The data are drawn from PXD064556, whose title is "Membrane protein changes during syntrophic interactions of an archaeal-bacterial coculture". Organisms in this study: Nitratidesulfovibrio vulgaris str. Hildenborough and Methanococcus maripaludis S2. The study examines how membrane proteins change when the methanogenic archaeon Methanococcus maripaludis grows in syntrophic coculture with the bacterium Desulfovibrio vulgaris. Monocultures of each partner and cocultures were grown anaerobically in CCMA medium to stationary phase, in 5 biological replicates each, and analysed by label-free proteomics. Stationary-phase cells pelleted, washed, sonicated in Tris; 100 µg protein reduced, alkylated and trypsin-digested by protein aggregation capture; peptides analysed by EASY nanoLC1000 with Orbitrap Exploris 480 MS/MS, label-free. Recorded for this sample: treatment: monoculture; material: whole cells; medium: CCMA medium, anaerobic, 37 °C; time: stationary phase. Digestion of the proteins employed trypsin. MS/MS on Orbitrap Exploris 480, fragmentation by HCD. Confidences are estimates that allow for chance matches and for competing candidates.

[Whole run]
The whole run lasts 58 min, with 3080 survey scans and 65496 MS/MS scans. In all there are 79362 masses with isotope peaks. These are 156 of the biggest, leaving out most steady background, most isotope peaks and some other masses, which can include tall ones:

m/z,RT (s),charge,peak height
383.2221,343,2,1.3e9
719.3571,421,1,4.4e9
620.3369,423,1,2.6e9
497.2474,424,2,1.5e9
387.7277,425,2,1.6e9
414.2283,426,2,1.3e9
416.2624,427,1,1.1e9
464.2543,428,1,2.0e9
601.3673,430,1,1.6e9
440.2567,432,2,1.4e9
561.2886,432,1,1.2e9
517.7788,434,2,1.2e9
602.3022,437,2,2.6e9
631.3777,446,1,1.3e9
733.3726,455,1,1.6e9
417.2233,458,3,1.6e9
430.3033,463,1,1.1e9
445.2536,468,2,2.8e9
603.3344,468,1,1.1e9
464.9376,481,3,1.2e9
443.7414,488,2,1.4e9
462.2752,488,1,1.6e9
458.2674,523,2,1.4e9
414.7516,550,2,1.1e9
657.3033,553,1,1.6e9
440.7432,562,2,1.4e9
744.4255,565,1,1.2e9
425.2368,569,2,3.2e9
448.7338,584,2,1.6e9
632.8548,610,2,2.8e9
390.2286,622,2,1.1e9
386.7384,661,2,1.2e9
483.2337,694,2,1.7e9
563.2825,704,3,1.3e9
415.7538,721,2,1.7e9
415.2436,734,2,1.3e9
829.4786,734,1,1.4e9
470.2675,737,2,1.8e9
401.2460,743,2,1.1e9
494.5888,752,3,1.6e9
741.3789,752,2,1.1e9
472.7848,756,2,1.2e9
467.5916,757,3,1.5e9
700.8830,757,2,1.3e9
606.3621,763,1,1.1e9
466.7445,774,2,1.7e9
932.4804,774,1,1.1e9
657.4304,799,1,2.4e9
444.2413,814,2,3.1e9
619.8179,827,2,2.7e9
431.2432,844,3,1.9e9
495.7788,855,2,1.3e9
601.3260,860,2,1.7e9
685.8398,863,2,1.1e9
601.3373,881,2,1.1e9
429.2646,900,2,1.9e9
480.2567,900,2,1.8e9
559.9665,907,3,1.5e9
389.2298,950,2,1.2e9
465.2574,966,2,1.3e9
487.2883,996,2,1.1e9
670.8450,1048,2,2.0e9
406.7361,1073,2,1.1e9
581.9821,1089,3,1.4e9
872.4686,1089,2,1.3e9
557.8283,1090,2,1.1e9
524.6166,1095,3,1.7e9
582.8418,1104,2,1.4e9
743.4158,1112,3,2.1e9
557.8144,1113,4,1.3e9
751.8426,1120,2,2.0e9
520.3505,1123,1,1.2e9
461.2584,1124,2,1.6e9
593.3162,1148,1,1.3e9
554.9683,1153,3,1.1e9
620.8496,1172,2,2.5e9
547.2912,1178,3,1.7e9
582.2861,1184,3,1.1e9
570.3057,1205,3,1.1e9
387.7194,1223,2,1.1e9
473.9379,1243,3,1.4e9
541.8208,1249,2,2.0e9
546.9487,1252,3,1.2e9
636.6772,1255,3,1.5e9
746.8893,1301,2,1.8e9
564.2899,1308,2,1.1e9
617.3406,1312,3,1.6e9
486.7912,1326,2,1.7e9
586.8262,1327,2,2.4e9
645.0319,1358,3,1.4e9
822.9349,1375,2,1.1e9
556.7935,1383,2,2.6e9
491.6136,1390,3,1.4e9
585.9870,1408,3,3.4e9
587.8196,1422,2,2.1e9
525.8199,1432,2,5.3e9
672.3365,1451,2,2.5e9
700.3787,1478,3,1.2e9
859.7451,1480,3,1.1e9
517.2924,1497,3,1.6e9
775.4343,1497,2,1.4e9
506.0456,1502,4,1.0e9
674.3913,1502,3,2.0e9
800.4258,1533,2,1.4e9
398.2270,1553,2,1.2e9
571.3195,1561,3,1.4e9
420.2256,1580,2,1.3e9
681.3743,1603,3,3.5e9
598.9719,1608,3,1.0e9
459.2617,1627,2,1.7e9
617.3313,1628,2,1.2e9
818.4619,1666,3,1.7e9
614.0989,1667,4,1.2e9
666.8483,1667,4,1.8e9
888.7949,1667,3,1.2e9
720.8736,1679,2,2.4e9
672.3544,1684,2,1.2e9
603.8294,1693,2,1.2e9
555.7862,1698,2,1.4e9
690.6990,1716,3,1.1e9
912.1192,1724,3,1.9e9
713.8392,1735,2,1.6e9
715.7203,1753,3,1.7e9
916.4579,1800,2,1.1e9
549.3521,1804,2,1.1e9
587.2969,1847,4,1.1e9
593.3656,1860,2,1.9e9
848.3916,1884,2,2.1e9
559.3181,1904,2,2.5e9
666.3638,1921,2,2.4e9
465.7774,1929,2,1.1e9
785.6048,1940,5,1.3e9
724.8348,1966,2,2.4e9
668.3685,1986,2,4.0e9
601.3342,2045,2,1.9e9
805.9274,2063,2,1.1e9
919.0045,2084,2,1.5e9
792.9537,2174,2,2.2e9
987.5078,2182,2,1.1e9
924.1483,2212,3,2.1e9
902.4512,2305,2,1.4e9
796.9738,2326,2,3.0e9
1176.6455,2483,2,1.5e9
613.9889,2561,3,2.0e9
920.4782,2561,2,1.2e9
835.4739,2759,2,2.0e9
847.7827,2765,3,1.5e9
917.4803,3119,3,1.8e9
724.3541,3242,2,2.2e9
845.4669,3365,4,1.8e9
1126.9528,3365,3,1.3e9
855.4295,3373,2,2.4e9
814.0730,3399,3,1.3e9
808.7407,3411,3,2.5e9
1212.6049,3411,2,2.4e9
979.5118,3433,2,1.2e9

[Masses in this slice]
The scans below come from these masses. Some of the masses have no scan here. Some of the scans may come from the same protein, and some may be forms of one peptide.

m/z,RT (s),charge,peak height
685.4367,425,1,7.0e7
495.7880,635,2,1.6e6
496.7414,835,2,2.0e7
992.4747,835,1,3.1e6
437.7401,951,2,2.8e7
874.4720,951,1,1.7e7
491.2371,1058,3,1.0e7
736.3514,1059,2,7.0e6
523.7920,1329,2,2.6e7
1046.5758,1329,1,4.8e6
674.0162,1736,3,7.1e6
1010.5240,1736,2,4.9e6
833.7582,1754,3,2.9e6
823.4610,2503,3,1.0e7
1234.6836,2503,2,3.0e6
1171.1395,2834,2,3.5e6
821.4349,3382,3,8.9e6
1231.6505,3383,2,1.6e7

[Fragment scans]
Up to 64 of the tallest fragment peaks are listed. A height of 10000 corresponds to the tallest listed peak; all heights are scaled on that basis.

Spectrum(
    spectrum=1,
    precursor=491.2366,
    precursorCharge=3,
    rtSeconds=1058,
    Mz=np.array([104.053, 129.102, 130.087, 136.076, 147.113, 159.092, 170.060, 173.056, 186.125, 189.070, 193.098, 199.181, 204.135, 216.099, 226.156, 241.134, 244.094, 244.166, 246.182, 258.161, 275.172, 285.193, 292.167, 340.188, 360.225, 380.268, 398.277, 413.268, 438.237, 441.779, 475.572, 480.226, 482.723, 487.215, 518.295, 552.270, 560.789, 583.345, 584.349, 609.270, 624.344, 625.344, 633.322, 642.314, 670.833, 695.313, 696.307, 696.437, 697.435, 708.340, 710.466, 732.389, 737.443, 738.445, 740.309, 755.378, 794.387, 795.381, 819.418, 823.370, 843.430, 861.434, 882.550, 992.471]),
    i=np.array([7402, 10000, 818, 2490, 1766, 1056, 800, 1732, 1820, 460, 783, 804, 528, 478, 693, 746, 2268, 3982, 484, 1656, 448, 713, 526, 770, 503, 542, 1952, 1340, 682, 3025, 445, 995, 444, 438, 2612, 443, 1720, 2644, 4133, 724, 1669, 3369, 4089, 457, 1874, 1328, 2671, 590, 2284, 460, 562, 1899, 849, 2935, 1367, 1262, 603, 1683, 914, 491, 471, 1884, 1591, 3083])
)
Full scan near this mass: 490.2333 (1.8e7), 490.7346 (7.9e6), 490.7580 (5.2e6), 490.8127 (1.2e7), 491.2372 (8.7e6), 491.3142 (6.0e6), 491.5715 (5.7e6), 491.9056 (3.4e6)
Proposed peptides:
#1 MGYKMEVDGTNVK [near certain]
Ions assigned: 147.113 = y1 | 246.182 = y2 | 360.225 = y3 | 518.295 = y5 | 633.322 = y6 | 732.389 = y7 | 861.434 = y8 | 992.471 = y9 | 560.789 = y10²⁺ | 642.314 = y11²⁺ | 670.833 = y12²⁺ | 189.070 = b2 | 480.226 = b4 | 740.309 = b6 | 129.102 = y1-H2O | 130.087 = y1-NH3 | 843.430 = y8-H2O | 552.270 = y10-NH3²⁺ | 104.053 = immonium M | 136.076 = immonium Y

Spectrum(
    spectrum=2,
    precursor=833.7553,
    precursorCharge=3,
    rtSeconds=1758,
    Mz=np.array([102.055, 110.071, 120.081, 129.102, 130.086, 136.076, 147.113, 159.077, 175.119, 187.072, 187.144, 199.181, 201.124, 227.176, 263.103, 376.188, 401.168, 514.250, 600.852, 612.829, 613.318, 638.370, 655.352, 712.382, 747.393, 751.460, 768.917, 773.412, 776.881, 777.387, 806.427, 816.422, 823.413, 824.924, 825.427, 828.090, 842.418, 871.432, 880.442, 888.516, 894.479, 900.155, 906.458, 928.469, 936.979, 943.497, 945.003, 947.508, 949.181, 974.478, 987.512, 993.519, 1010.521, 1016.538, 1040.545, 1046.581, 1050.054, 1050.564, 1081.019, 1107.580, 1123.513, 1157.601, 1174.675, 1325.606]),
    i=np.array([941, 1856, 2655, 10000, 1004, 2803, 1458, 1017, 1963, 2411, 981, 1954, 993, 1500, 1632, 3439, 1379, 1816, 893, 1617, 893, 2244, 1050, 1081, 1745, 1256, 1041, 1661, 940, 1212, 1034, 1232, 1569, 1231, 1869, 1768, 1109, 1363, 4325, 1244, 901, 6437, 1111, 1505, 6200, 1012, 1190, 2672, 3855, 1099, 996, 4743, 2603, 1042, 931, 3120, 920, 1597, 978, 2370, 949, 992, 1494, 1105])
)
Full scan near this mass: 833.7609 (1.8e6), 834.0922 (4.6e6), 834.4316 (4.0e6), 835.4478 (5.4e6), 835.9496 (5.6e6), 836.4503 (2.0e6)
Proposed peptides:
#1 MGYKMEVDGTNVKVSIGEIEATK [very likely]
Ions assigned: 147.113 = y1 | 747.393 = y7 | 947.508 = y9 | 1046.581 = y10 | 1174.675 = y11 | 945.003 = y18²⁺ | 1010.521 = y19²⁺ | 1325.606 = b12 | 776.881 = b14²⁺ | 129.102 = y1-H2O | 130.086 = y1-NH3 | 828.090 = p-NH3³⁺ | 102.055 = immonium E | 136.076 = immonium Y | 777.387 = b14²⁺ M+1

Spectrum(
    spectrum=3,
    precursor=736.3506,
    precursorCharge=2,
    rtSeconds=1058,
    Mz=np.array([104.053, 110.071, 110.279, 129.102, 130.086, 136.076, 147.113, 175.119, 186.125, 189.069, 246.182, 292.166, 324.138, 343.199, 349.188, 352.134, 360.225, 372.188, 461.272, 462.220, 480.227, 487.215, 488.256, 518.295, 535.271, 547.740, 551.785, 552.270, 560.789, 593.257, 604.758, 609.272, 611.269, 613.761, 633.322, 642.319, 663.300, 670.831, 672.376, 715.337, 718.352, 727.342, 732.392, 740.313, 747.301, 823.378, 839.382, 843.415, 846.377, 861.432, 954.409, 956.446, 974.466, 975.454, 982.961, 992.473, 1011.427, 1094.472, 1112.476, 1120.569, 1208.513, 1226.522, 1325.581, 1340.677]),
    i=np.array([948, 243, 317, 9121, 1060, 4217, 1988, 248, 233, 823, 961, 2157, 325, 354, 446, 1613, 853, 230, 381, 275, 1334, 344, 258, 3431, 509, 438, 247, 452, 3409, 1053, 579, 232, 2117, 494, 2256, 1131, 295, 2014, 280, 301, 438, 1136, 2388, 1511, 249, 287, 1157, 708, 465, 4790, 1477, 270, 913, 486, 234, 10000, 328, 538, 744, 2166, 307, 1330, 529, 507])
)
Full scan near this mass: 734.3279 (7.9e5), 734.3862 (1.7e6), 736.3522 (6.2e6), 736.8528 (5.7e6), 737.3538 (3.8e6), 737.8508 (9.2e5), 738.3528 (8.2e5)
Same neutral mass as scan 1, in a different charge state and at about the same time. Shared peaks include scan 1's y5, y6, y7, y8, y9, y10²⁺, y11²⁺ and y12²⁺.
Proposed peptides:
#1 MGYKMEVDGTNVK [near certain]
Ions assigned: 147.113 = y1 | 246.182 = y2 | 360.225 = y3 | 461.272 = y4 | 518.295 = y5 | 633.322 = y6 | 732.392 = y7 | 861.432 = y8 | 992.473 = y9 | 1120.569 = y10 | 560.789 = y10²⁺ | 642.319 = y11²⁺ | 670.831 = y12²⁺ | 189.069 = b2 | 352.134 = b3 | 480.227 = b4 | 611.269 = b5 | 740.313 = b6 | 839.382 = b7 | 954.409 = b8 | 1011.427 = b9 | 1112.476 = b10 | 1226.522 = b11 | 613.761 = b11²⁺ | 1325.581 = b12 | 663.300 = b12²⁺ | 129.102 = y1-H2O | 130.086 = y1-NH3 | 343.199 = y3-NH3 | 843.415 = y8-H2O | 974.466 = y9-H2O | 975.454 = y9-NH3 | 551.785 = y10-H2O²⁺ | 552.270 = y10-NH3²⁺ | 462.220 = b4-H2O | 593.257 = b5-H2O | 1094.472 = b10-H2O | 547.740 = b10-H2O²⁺ | 1208.513 = b11-H2O | 604.758 = b11-H2O²⁺ | 324.138 = a3 | 727.342 = p-H2O²⁺ | 292.166 = int(YK) | 349.188 = int(GYK) | 372.188 = int(GTNV) | 488.256 = int(KMEV) | 104.053 = immonium M | 136.076 = immonium Y

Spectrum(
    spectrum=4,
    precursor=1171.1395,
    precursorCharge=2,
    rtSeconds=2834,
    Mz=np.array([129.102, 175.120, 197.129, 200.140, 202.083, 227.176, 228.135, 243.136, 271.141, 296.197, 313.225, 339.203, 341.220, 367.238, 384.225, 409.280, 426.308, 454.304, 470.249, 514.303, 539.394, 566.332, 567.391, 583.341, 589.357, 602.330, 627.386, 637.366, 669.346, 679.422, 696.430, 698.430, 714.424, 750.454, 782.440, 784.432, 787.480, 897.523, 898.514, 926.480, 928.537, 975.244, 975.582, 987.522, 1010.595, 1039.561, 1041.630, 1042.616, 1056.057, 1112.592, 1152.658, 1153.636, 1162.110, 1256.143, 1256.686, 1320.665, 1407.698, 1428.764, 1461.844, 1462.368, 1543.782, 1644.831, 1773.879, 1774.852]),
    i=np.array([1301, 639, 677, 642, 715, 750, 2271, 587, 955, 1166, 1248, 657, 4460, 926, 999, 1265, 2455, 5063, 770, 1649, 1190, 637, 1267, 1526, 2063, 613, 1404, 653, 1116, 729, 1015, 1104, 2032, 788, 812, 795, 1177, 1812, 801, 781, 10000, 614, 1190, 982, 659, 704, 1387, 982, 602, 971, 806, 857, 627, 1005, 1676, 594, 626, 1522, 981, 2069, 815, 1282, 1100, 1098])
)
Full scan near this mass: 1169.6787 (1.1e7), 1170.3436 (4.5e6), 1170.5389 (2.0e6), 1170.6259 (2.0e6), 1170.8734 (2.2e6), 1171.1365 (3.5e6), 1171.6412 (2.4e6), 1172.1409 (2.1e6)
Proposed peptides:
#1 GGILLIETDGDSQIPEISELIK at M+1 [near certain]
Ions assigned: 589.357 = y5 | 928.537 = y8 | 1041.630 = y9 | 1428.764 = y13 | 1543.782 = y14 | 1644.831 = y15 | 1773.879 = y16 | 228.135 = b3 | 341.220 = b4 | 454.304 = b5 | 567.391 = b6 | 696.430 = b7 | 129.102 = y1-H2O | 1152.658 = y10-NH3 | 200.140 = a3 | 313.225 = a4 | 426.308 = a5 | 539.394 = a6 | 227.176 = int(IL) | 243.136 = int(IE) | 339.203 = int(QIP) | 669.346 = int(PEISEL)

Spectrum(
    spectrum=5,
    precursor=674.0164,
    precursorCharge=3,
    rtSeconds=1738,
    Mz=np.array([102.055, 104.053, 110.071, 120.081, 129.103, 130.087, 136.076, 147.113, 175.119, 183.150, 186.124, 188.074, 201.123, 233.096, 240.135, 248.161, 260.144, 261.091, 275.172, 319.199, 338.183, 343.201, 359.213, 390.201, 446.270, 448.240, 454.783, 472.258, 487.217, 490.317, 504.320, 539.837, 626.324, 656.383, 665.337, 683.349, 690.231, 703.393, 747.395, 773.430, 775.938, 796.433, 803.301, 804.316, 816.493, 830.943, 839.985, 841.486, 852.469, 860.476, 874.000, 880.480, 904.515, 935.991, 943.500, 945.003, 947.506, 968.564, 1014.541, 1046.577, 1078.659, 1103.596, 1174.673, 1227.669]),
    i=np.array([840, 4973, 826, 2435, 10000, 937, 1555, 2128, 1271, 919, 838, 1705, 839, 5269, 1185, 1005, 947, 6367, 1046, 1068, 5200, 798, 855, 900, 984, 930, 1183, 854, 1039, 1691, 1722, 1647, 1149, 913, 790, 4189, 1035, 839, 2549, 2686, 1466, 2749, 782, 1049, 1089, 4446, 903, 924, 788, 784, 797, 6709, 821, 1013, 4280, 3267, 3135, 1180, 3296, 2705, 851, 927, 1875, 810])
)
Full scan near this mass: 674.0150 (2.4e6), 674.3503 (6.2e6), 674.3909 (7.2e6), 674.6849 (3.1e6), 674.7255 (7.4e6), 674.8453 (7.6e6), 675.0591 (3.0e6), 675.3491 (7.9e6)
Against scan 2, the neutral mass is about 479.22 Da lighter. Shared peaks include scan 2's y1, y7, y9, y10, y11 and y18²⁺.
Proposed peptides:
#1 MEVDGTNVKVSIGEIEATK [near certain]
Ions assigned: 147.113 = y1 | 248.161 = y2 | 319.199 = y3 | 448.240 = y4 | 747.395 = y7 | 860.476 = y8 | 947.506 = y9 | 1046.577 = y10 | 1174.673 = y11 | 773.430 = y15²⁺ | 830.943 = y16²⁺ | 880.480 = y17²⁺ | 945.003 = y18²⁺ | 261.091 = b2 | 129.103 = y1-H2O | 130.087 = y1-NH3 | 935.991 = y18-H2O²⁺ | 233.096 = a2 | 201.123 = int(SI) | 102.055 = immonium E | 104.053 = immonium M

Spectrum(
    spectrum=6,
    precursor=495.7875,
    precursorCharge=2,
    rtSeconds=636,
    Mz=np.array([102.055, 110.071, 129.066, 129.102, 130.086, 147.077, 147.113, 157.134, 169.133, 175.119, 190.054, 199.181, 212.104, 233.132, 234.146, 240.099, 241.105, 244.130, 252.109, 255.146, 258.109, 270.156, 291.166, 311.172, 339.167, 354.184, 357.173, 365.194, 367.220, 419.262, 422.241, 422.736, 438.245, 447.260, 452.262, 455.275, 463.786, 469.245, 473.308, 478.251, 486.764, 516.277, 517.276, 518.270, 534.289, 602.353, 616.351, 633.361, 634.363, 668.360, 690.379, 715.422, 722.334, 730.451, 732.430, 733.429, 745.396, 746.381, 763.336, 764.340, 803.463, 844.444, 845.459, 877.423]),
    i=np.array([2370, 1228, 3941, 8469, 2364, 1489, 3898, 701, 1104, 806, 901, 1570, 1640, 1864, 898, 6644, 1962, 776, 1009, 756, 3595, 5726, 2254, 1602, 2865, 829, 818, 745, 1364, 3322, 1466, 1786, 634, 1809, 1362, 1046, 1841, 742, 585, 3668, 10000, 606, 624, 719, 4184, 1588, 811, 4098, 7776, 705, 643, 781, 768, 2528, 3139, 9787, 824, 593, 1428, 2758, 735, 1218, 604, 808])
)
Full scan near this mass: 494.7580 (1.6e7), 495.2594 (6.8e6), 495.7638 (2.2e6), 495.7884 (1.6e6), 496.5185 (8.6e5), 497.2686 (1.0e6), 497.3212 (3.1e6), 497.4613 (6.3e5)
Proposed peptides:
#1 M(ox)IKEINVK [very likely]
Ions assigned: 147.113 = y1 | 473.308 = y4 | 602.353 = y5 | 730.451 = y6 | 518.270 = b4 | 745.396 = b6 | 844.444 = b7 | 422.736 = b7²⁺ | 129.102 = y1-H2O | 130.086 = y1-NH3 | 233.132 = a2 | 463.786 = p-CH4SO²⁺ | 102.055 = immonium E

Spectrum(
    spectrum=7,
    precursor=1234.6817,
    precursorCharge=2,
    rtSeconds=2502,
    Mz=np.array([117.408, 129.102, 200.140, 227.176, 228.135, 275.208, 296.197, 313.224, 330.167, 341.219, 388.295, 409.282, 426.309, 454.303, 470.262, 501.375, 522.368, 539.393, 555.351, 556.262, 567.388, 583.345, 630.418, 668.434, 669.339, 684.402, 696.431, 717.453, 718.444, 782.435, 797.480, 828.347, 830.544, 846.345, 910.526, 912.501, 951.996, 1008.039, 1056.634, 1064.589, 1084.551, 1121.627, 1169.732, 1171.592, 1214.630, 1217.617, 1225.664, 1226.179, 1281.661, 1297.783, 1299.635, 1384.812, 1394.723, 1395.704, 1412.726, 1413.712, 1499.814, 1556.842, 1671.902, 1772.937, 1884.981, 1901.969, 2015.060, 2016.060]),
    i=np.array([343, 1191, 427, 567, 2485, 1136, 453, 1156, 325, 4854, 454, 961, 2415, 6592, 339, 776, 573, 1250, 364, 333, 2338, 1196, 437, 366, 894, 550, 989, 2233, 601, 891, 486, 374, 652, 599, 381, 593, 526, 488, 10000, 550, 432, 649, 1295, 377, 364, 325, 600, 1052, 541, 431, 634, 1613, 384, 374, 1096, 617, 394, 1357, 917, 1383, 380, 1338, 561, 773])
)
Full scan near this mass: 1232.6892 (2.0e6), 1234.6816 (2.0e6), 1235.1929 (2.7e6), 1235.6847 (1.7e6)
Proposed peptides:
#1 GGILLIETDGDSQIPEISELIKK [near certain]
Ions assigned: 275.208 = y2 | 388.295 = y3 | 501.375 = y4 | 630.418 = y5 | 717.453 = y6 | 830.544 = y7 | 1056.634 = y9 | 1169.732 = y10 | 1297.783 = y11 | 1384.812 = y12 | 1499.814 = y13 | 1556.842 = y14 | 1671.902 = y15 | 1772.937 = y16 | 1901.969 = y17 | 2015.060 = y18 | 1008.039 = y18²⁺ | 1064.589 = y19²⁺ | 228.135 = b3 | 341.219 = b4 | 454.303 = b5 | 567.388 = b6 | 696.431 = b7 | 797.480 = b8 | 912.501 = b9 | 1084.551 = b11 | 1171.592 = b12 | 1299.635 = b13 | 1412.726 = b14 | 129.102 = y1-H2O | 684.402 = y12-NH3²⁺ | 1394.723 = b14-H2O | 1395.704 = b14-NH3 | 200.140 = a3 | 313.224 = a4 | 426.309 = a5 | 539.393 = a6 | 668.434 = a7 | 1225.664 = p-H2O²⁺ | 1226.179 = p-NH3²⁺ | 227.176 = int(IL) | 330.167 = int(EIS) | 556.262 = int(PEISE) | 2016.060 = y18 M+1

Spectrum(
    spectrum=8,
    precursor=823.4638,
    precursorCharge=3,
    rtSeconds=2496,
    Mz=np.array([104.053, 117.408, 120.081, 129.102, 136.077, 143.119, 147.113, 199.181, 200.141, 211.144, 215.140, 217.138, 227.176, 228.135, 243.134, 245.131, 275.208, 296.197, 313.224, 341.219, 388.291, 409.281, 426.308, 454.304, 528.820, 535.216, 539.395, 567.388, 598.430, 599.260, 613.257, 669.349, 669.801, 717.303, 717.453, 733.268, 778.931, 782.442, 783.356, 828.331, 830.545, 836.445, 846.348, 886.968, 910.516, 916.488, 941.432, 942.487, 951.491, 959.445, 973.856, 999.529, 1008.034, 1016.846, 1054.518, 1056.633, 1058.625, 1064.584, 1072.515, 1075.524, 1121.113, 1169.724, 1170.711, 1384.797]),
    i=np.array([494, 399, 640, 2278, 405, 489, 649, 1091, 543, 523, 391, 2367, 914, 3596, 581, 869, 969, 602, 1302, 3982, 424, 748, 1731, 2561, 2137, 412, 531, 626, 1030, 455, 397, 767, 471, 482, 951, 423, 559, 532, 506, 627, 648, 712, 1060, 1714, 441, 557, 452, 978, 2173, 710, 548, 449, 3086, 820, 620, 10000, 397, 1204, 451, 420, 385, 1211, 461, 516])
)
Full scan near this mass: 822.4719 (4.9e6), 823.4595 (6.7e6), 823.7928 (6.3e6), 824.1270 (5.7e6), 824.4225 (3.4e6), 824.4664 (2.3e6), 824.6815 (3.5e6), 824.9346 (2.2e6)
The same neutral mass as scan 7, at another charge and at about the same time. Shared peaks include that scan's y3, y6, y7, y9, y10, y12, y18²⁺ and y19²⁺.
Proposed peptides:
#1 GGILLIETDGDSQIPEISELIKK [very likely]
Ions assigned: 147.113 = y1 | 275.208 = y2 | 388.291 = y3 | 717.453 = y6 | 830.545 = y7 | 1056.633 = y9 | 528.820 = y9²⁺ | 1169.724 = y10 | 1384.797 = y12 | 778.931 = y14²⁺ | 836.445 = y15²⁺ | 886.968 = y16²⁺ | 951.491 = y17²⁺ | 1008.034 = y18²⁺ | 1064.584 = y19²⁺ | 1121.113 = y20²⁺ | 228.135 = b3 | 341.219 = b4 | 454.304 = b5 | 567.388 = b6 | 129.102 = y1-H2O | 942.487 = y17-H2O²⁺ | 999.529 = y18-NH3²⁺ | 200.141 = a3 | 313.224 = a4 | 426.308 = a5 | 539.395 = a6 | 199.181 = int(IL-CO) | 211.144 = int(IP) | 215.140 = int(IE-CO) | 227.176 = int(IL) | 243.134 = int(IE) | 669.349 = int(PEISEL)

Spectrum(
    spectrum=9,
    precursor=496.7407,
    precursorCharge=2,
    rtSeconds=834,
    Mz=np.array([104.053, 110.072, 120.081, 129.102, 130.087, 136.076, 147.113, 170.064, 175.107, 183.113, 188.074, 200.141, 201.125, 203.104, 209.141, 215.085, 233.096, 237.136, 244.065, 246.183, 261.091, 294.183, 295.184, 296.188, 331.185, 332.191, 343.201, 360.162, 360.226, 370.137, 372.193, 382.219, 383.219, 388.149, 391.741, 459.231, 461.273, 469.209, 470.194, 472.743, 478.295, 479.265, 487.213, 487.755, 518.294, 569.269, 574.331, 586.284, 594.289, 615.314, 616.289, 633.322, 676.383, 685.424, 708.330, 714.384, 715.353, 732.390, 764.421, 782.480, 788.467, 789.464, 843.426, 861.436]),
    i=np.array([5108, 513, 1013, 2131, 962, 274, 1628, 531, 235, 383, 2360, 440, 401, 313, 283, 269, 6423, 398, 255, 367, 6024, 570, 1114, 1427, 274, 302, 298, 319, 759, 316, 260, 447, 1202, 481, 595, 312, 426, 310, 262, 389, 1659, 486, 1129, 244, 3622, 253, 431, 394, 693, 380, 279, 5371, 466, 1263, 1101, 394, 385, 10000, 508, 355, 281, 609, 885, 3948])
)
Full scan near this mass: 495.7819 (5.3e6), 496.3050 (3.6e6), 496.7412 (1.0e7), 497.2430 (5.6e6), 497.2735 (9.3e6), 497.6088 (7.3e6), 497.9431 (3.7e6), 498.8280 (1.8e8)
Relative to scan 3, the neutral mass is about 479.22 Da lighter. Shared peaks include scan 3's y1, y2, y3, y4, y5, y6, y7 and y8. Moved by the same mass: that scan's b6 to 261.091 (b2 here), b7 to 360.162 (b3 here).
Proposed peptides:
#1 MEVDGTNVK [near certain]
Ions assigned: 147.113 = y1 | 246.183 = y2 | 360.226 = y3 | 461.273 = y4 | 518.294 = y5 | 633.322 = y6 | 732.390 = y7 | 861.436 = y8 | 261.091 = b2 | 360.162 = b3 | 129.102 = y1-H2O | 130.087 = y1-NH3 | 343.201 = y3-NH3 | 615.314 = y6-H2O | 616.289 = y6-NH3 | 714.384 = y7-H2O | 843.426 = y8-H2O | 233.096 = a2 | 388.149 = int(DGTN) | 104.053 = immonium M
Probably co-isolated: HVELDNPPEIAKK, 3+, precursor 497.27. Ions: 237.136 = b2 | 479.265 = b4 | 594.289 = b5 | 685.424 = y6 | 708.330 = b6 | 782.480 = y7

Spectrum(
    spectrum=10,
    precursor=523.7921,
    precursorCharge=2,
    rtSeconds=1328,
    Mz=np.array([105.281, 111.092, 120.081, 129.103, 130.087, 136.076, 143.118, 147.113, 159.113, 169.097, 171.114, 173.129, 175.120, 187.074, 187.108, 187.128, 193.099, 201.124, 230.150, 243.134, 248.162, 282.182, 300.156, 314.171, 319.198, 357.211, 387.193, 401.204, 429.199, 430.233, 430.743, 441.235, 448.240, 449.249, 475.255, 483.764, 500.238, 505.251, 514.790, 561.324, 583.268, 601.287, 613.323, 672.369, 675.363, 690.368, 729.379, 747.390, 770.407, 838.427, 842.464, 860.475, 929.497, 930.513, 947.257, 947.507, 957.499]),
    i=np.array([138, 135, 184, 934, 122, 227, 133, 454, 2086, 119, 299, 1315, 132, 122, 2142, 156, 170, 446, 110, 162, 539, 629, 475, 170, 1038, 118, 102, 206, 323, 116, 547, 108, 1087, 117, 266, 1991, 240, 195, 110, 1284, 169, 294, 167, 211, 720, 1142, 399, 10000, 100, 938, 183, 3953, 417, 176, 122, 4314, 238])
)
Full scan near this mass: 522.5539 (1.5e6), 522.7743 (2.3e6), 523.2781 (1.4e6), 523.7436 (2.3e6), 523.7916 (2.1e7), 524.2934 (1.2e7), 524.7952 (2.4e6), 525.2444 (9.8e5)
Compared with scan 5, this peptide measures about 973.46 Da lighter. Recurring here: scan 5's y1, y2, y3, y4, y7, y8 and y9.
Proposed peptides:
#1 VSIGEIEATK [near certain]
Ions assigned: 147.113 = y1 | 248.162 = y2 | 319.198 = y3 | 448.240 = y4 | 561.324 = y5 | 690.368 = y6 | 747.390 = y7 | 860.475 = y8 | 430.743 = y8²⁺ | 947.507 = y9 | 187.108 = b2 | 357.211 = b4 | 129.103 = y1-H2O | 130.087 = y1-NH3 | 230.150 = y2-H2O | 430.233 = y4-H2O | 729.379 = y7-H2O | 842.464 = y8-H2O | 929.497 = y9-H2O | 169.097 = b2-H2O | 282.182 = b3-H2O | 159.113 = a2 | 514.790 = p-H2O²⁺ | 143.118 = int(IG-CO) | 171.114 = int(IG) | 173.129 = int(SI-CO) | 201.124 = int(SI) | 243.134 = int(EI) | 300.156 = int(IGE) | 314.171 = int(IEA) | 429.199 = int(GEIE)

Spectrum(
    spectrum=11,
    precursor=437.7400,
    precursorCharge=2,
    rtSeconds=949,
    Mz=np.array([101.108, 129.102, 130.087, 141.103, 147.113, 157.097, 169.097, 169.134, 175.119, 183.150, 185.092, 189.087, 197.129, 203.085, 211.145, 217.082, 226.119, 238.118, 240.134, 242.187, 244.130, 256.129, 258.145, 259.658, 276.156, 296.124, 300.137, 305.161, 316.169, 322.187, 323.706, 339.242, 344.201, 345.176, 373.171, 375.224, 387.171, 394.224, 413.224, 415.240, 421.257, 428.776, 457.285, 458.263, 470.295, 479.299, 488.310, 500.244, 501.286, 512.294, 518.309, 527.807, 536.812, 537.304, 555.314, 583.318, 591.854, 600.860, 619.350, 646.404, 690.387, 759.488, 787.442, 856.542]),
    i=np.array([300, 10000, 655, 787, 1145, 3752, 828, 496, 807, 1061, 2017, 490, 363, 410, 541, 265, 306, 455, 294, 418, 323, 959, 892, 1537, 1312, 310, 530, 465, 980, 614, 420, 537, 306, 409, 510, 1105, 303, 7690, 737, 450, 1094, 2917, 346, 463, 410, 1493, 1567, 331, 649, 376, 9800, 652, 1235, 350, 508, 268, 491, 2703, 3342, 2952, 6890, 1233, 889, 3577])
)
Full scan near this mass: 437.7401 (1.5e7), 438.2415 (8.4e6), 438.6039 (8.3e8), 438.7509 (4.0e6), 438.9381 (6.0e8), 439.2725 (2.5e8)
Proposed peptides:
#1 SPAMLVEK [near certain]
Ions assigned: 147.113 = y1 | 276.156 = y2 | 375.224 = y3 | 488.310 = y4 | 619.350 = y5 | 690.387 = y6 | 787.442 = y7 | 394.224 = y7²⁺ | 185.092 = b2 | 256.129 = b3 | 387.171 = b4 | 129.102 = y1-H2O | 130.087 = y1-NH3 | 258.145 = y2-H2O | 470.295 = y4-H2O | 238.118 = b3-H2O | 157.097 = a2 | 300.137 = int(PAM) | 316.169 = int(AML) | 344.201 = int(MLV) | 413.224 = int(PAML) | 415.240 = int(AMLV) | 512.294 = int(PAMLV) | 101.108 = immonium K
Probably co-isolated: IKDTPIKPVFR, 3+, precursor 438.60. Ions: 175.119 = y1 | 242.187 = b2 | 322.187 = y2 | 421.257 = y3 | 458.263 = b4 | 518.309 = y4 | 555.314 = b5 | 646.404 = y5 | 759.488 = y6 | 856.542 = y7

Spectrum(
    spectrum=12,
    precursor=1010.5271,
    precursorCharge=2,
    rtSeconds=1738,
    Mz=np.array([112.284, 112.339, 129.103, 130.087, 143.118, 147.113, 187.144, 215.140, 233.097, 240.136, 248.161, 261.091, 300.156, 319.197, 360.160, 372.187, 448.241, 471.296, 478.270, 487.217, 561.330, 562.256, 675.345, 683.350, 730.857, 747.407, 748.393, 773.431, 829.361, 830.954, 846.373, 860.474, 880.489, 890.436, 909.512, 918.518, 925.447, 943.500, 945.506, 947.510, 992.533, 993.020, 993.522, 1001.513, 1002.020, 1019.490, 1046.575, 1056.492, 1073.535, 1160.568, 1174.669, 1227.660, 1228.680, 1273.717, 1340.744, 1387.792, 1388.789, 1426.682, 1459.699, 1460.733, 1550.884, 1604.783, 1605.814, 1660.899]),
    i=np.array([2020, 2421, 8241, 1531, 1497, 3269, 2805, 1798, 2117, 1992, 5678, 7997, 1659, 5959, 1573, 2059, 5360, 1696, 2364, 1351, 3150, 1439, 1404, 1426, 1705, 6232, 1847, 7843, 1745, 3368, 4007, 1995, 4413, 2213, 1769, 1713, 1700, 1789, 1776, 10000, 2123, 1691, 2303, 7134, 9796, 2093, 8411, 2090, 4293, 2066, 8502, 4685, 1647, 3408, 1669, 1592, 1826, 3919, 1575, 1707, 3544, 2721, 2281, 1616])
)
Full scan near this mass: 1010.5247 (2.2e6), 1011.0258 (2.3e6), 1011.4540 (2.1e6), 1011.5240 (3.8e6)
The same neutral mass as scan 5, in a different charge state and at about the same time. The peaks in common include that scan's y4, y8, y9, y10, y11, y15²⁺, y16²⁺ and y17²⁺.
Proposed peptides:
#1 MEVDGTNVKVSIGEIEATK [near certain]
Ions assigned: 147.113 = y1 | 248.161 = y2 | 319.197 = y3 | 448.241 = y4 | 561.330 = y5 | 860.474 = y8 | 947.510 = y9 | 1046.575 = y10 | 1174.669 = y11 | 1387.792 = y13 | 773.431 = y15²⁺ | 1660.899 = y16 | 830.954 = y16²⁺ | 880.489 = y17²⁺ | 261.091 = b2 | 360.160 = b3 | 846.373 = b8 | 1073.535 = b10 | 1160.568 = b11 | 1459.699 = b14 | 129.103 = y1-H2O | 130.087 = y1-NH3 | 1056.492 = b10-NH3 | 233.097 = a2 | 1001.513 = p-H2O²⁺ | 1002.020 = p-NH3²⁺ | 300.156 = int(IGE) | 372.187 = int(GTNV) | 1388.789 = y13 M+1

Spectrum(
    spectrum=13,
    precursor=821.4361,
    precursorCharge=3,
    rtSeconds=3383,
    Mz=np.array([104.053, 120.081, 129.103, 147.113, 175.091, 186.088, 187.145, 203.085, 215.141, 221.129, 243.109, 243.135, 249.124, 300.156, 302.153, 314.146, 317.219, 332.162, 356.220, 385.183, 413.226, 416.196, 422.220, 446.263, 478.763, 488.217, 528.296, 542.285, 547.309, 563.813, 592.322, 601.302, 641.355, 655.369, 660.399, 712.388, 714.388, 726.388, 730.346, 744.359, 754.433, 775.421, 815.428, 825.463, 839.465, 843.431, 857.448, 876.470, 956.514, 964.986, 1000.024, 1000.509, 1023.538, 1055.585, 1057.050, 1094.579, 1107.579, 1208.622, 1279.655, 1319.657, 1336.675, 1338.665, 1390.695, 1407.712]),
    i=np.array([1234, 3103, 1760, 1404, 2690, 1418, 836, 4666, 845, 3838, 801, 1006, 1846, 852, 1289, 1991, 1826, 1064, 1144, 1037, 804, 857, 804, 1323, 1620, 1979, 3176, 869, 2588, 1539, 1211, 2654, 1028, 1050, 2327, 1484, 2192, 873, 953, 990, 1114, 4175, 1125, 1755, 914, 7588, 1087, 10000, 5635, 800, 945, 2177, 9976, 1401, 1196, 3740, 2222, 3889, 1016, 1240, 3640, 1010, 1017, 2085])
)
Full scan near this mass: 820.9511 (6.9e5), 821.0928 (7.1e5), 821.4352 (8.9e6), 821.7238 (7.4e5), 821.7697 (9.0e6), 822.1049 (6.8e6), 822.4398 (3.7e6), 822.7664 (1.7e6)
Proposed peptides:
#1 MAVGEILEIVAGANAFTDLTEGLK [near certain]
Ions assigned: 147.113 = y1 | 317.219 = y3 | 446.263 = y4 | 547.309 = y5 | 660.399 = y6 | 775.421 = y7 | 876.470 = y8 | 1023.538 = y9 | 1094.579 = y10 | 1208.622 = y11 | 1279.655 = y12 | 1336.675 = y13 | 1407.712 = y14 | 203.085 = b2 | 302.153 = b3 | 488.217 = b5 | 601.302 = b6 | 714.388 = b7 | 843.431 = b8 | 956.514 = b9 | 1055.585 = b10 | 129.103 = y1-H2O | 1319.657 = y13-NH3 | 1390.695 = y14-NH3 | 175.091 = a2 | 815.428 = p-H2O³⁺ | 186.088 = int(AN) | 187.145 = int(LT-CO) | 215.141 = int(LT) | 221.129 = int(FT-CO) | 243.109 = int(GAN) | 243.135 = int(EI) | 249.124 = int(FT) | 300.156 = int(GEI) | 314.146 = int(AGAN) | 356.220 = int(EIL) | 104.053 = immonium M | 120.081 = immonium F

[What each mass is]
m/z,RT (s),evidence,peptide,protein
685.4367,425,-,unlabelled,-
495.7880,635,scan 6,M(ox)IKEINVK,UPF0033 domain-containing protein (Q6LWS2)
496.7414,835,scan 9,MEVDGTNVK,UPF0033 domain-containing protein (Q6LWS2)
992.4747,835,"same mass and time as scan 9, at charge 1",MEVDGTNVK,UPF0033 domain-containing protein (Q6LWS2)
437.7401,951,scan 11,SPAMLVEK,UPF0033 domain-containing protein (Q6LWS2)
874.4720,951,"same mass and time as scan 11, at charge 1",SPAMLVEK,UPF0033 domain-containing protein (Q6LWS2)
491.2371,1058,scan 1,MGYKMEVDGTNVK,UPF0033 domain-containing protein (Q6LWS2)
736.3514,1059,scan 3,MGYKMEVDGTNVK,UPF0033 domain-containing protein (Q6LWS2)
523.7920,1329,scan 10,VSIGEIEATK,UPF0033 domain-containing protein (Q6LWS2)
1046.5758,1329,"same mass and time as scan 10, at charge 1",VSIGEIEATK,UPF0033 domain-containing protein (Q6LWS2)
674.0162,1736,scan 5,MEVDGTNVKVSIGEIEATK,UPF0033 domain-containing protein (Q6LWS2)
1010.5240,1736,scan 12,MEVDGTNVKVSIGEIEATK,UPF0033 domain-containing protein (Q6LWS2)
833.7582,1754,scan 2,MGYKMEVDGTNVKVSIGEIEATK,UPF0033 domain-containing protein (Q6LWS2)
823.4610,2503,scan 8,GGILLIETDGDSQIPEISELIKK,UPF0033 domain-containing protein (Q6LWS2)
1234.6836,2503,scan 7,GGILLIETDGDSQIPEISELIKK,UPF0033 domain-containing protein (Q6LWS2)
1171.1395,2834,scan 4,GGILLIETDGDSQIPEISELIK at M+1,UPF0033 domain-containing protein (Q6LWS2)
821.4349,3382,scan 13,MAVGEILEIVAGANAFTDLTEGLK,UPF0033 domain-containing protein (Q6LWS2)
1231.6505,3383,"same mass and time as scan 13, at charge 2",MAVGEILEIVAGANAFTDLTEGLK,UPF0033 domain-containing protein (Q6LWS2)

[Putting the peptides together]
- Scans 1, 2, 3, 4, 5, 6, 7, 8, 9, 10, 11, 12 and 13: 10 peptides of UPF0033 domain-containing protein (MMP1634, Q6LWS2). These scans cover residues 16-23, 27-34, 41-86 and 109-132 of its 286 residues.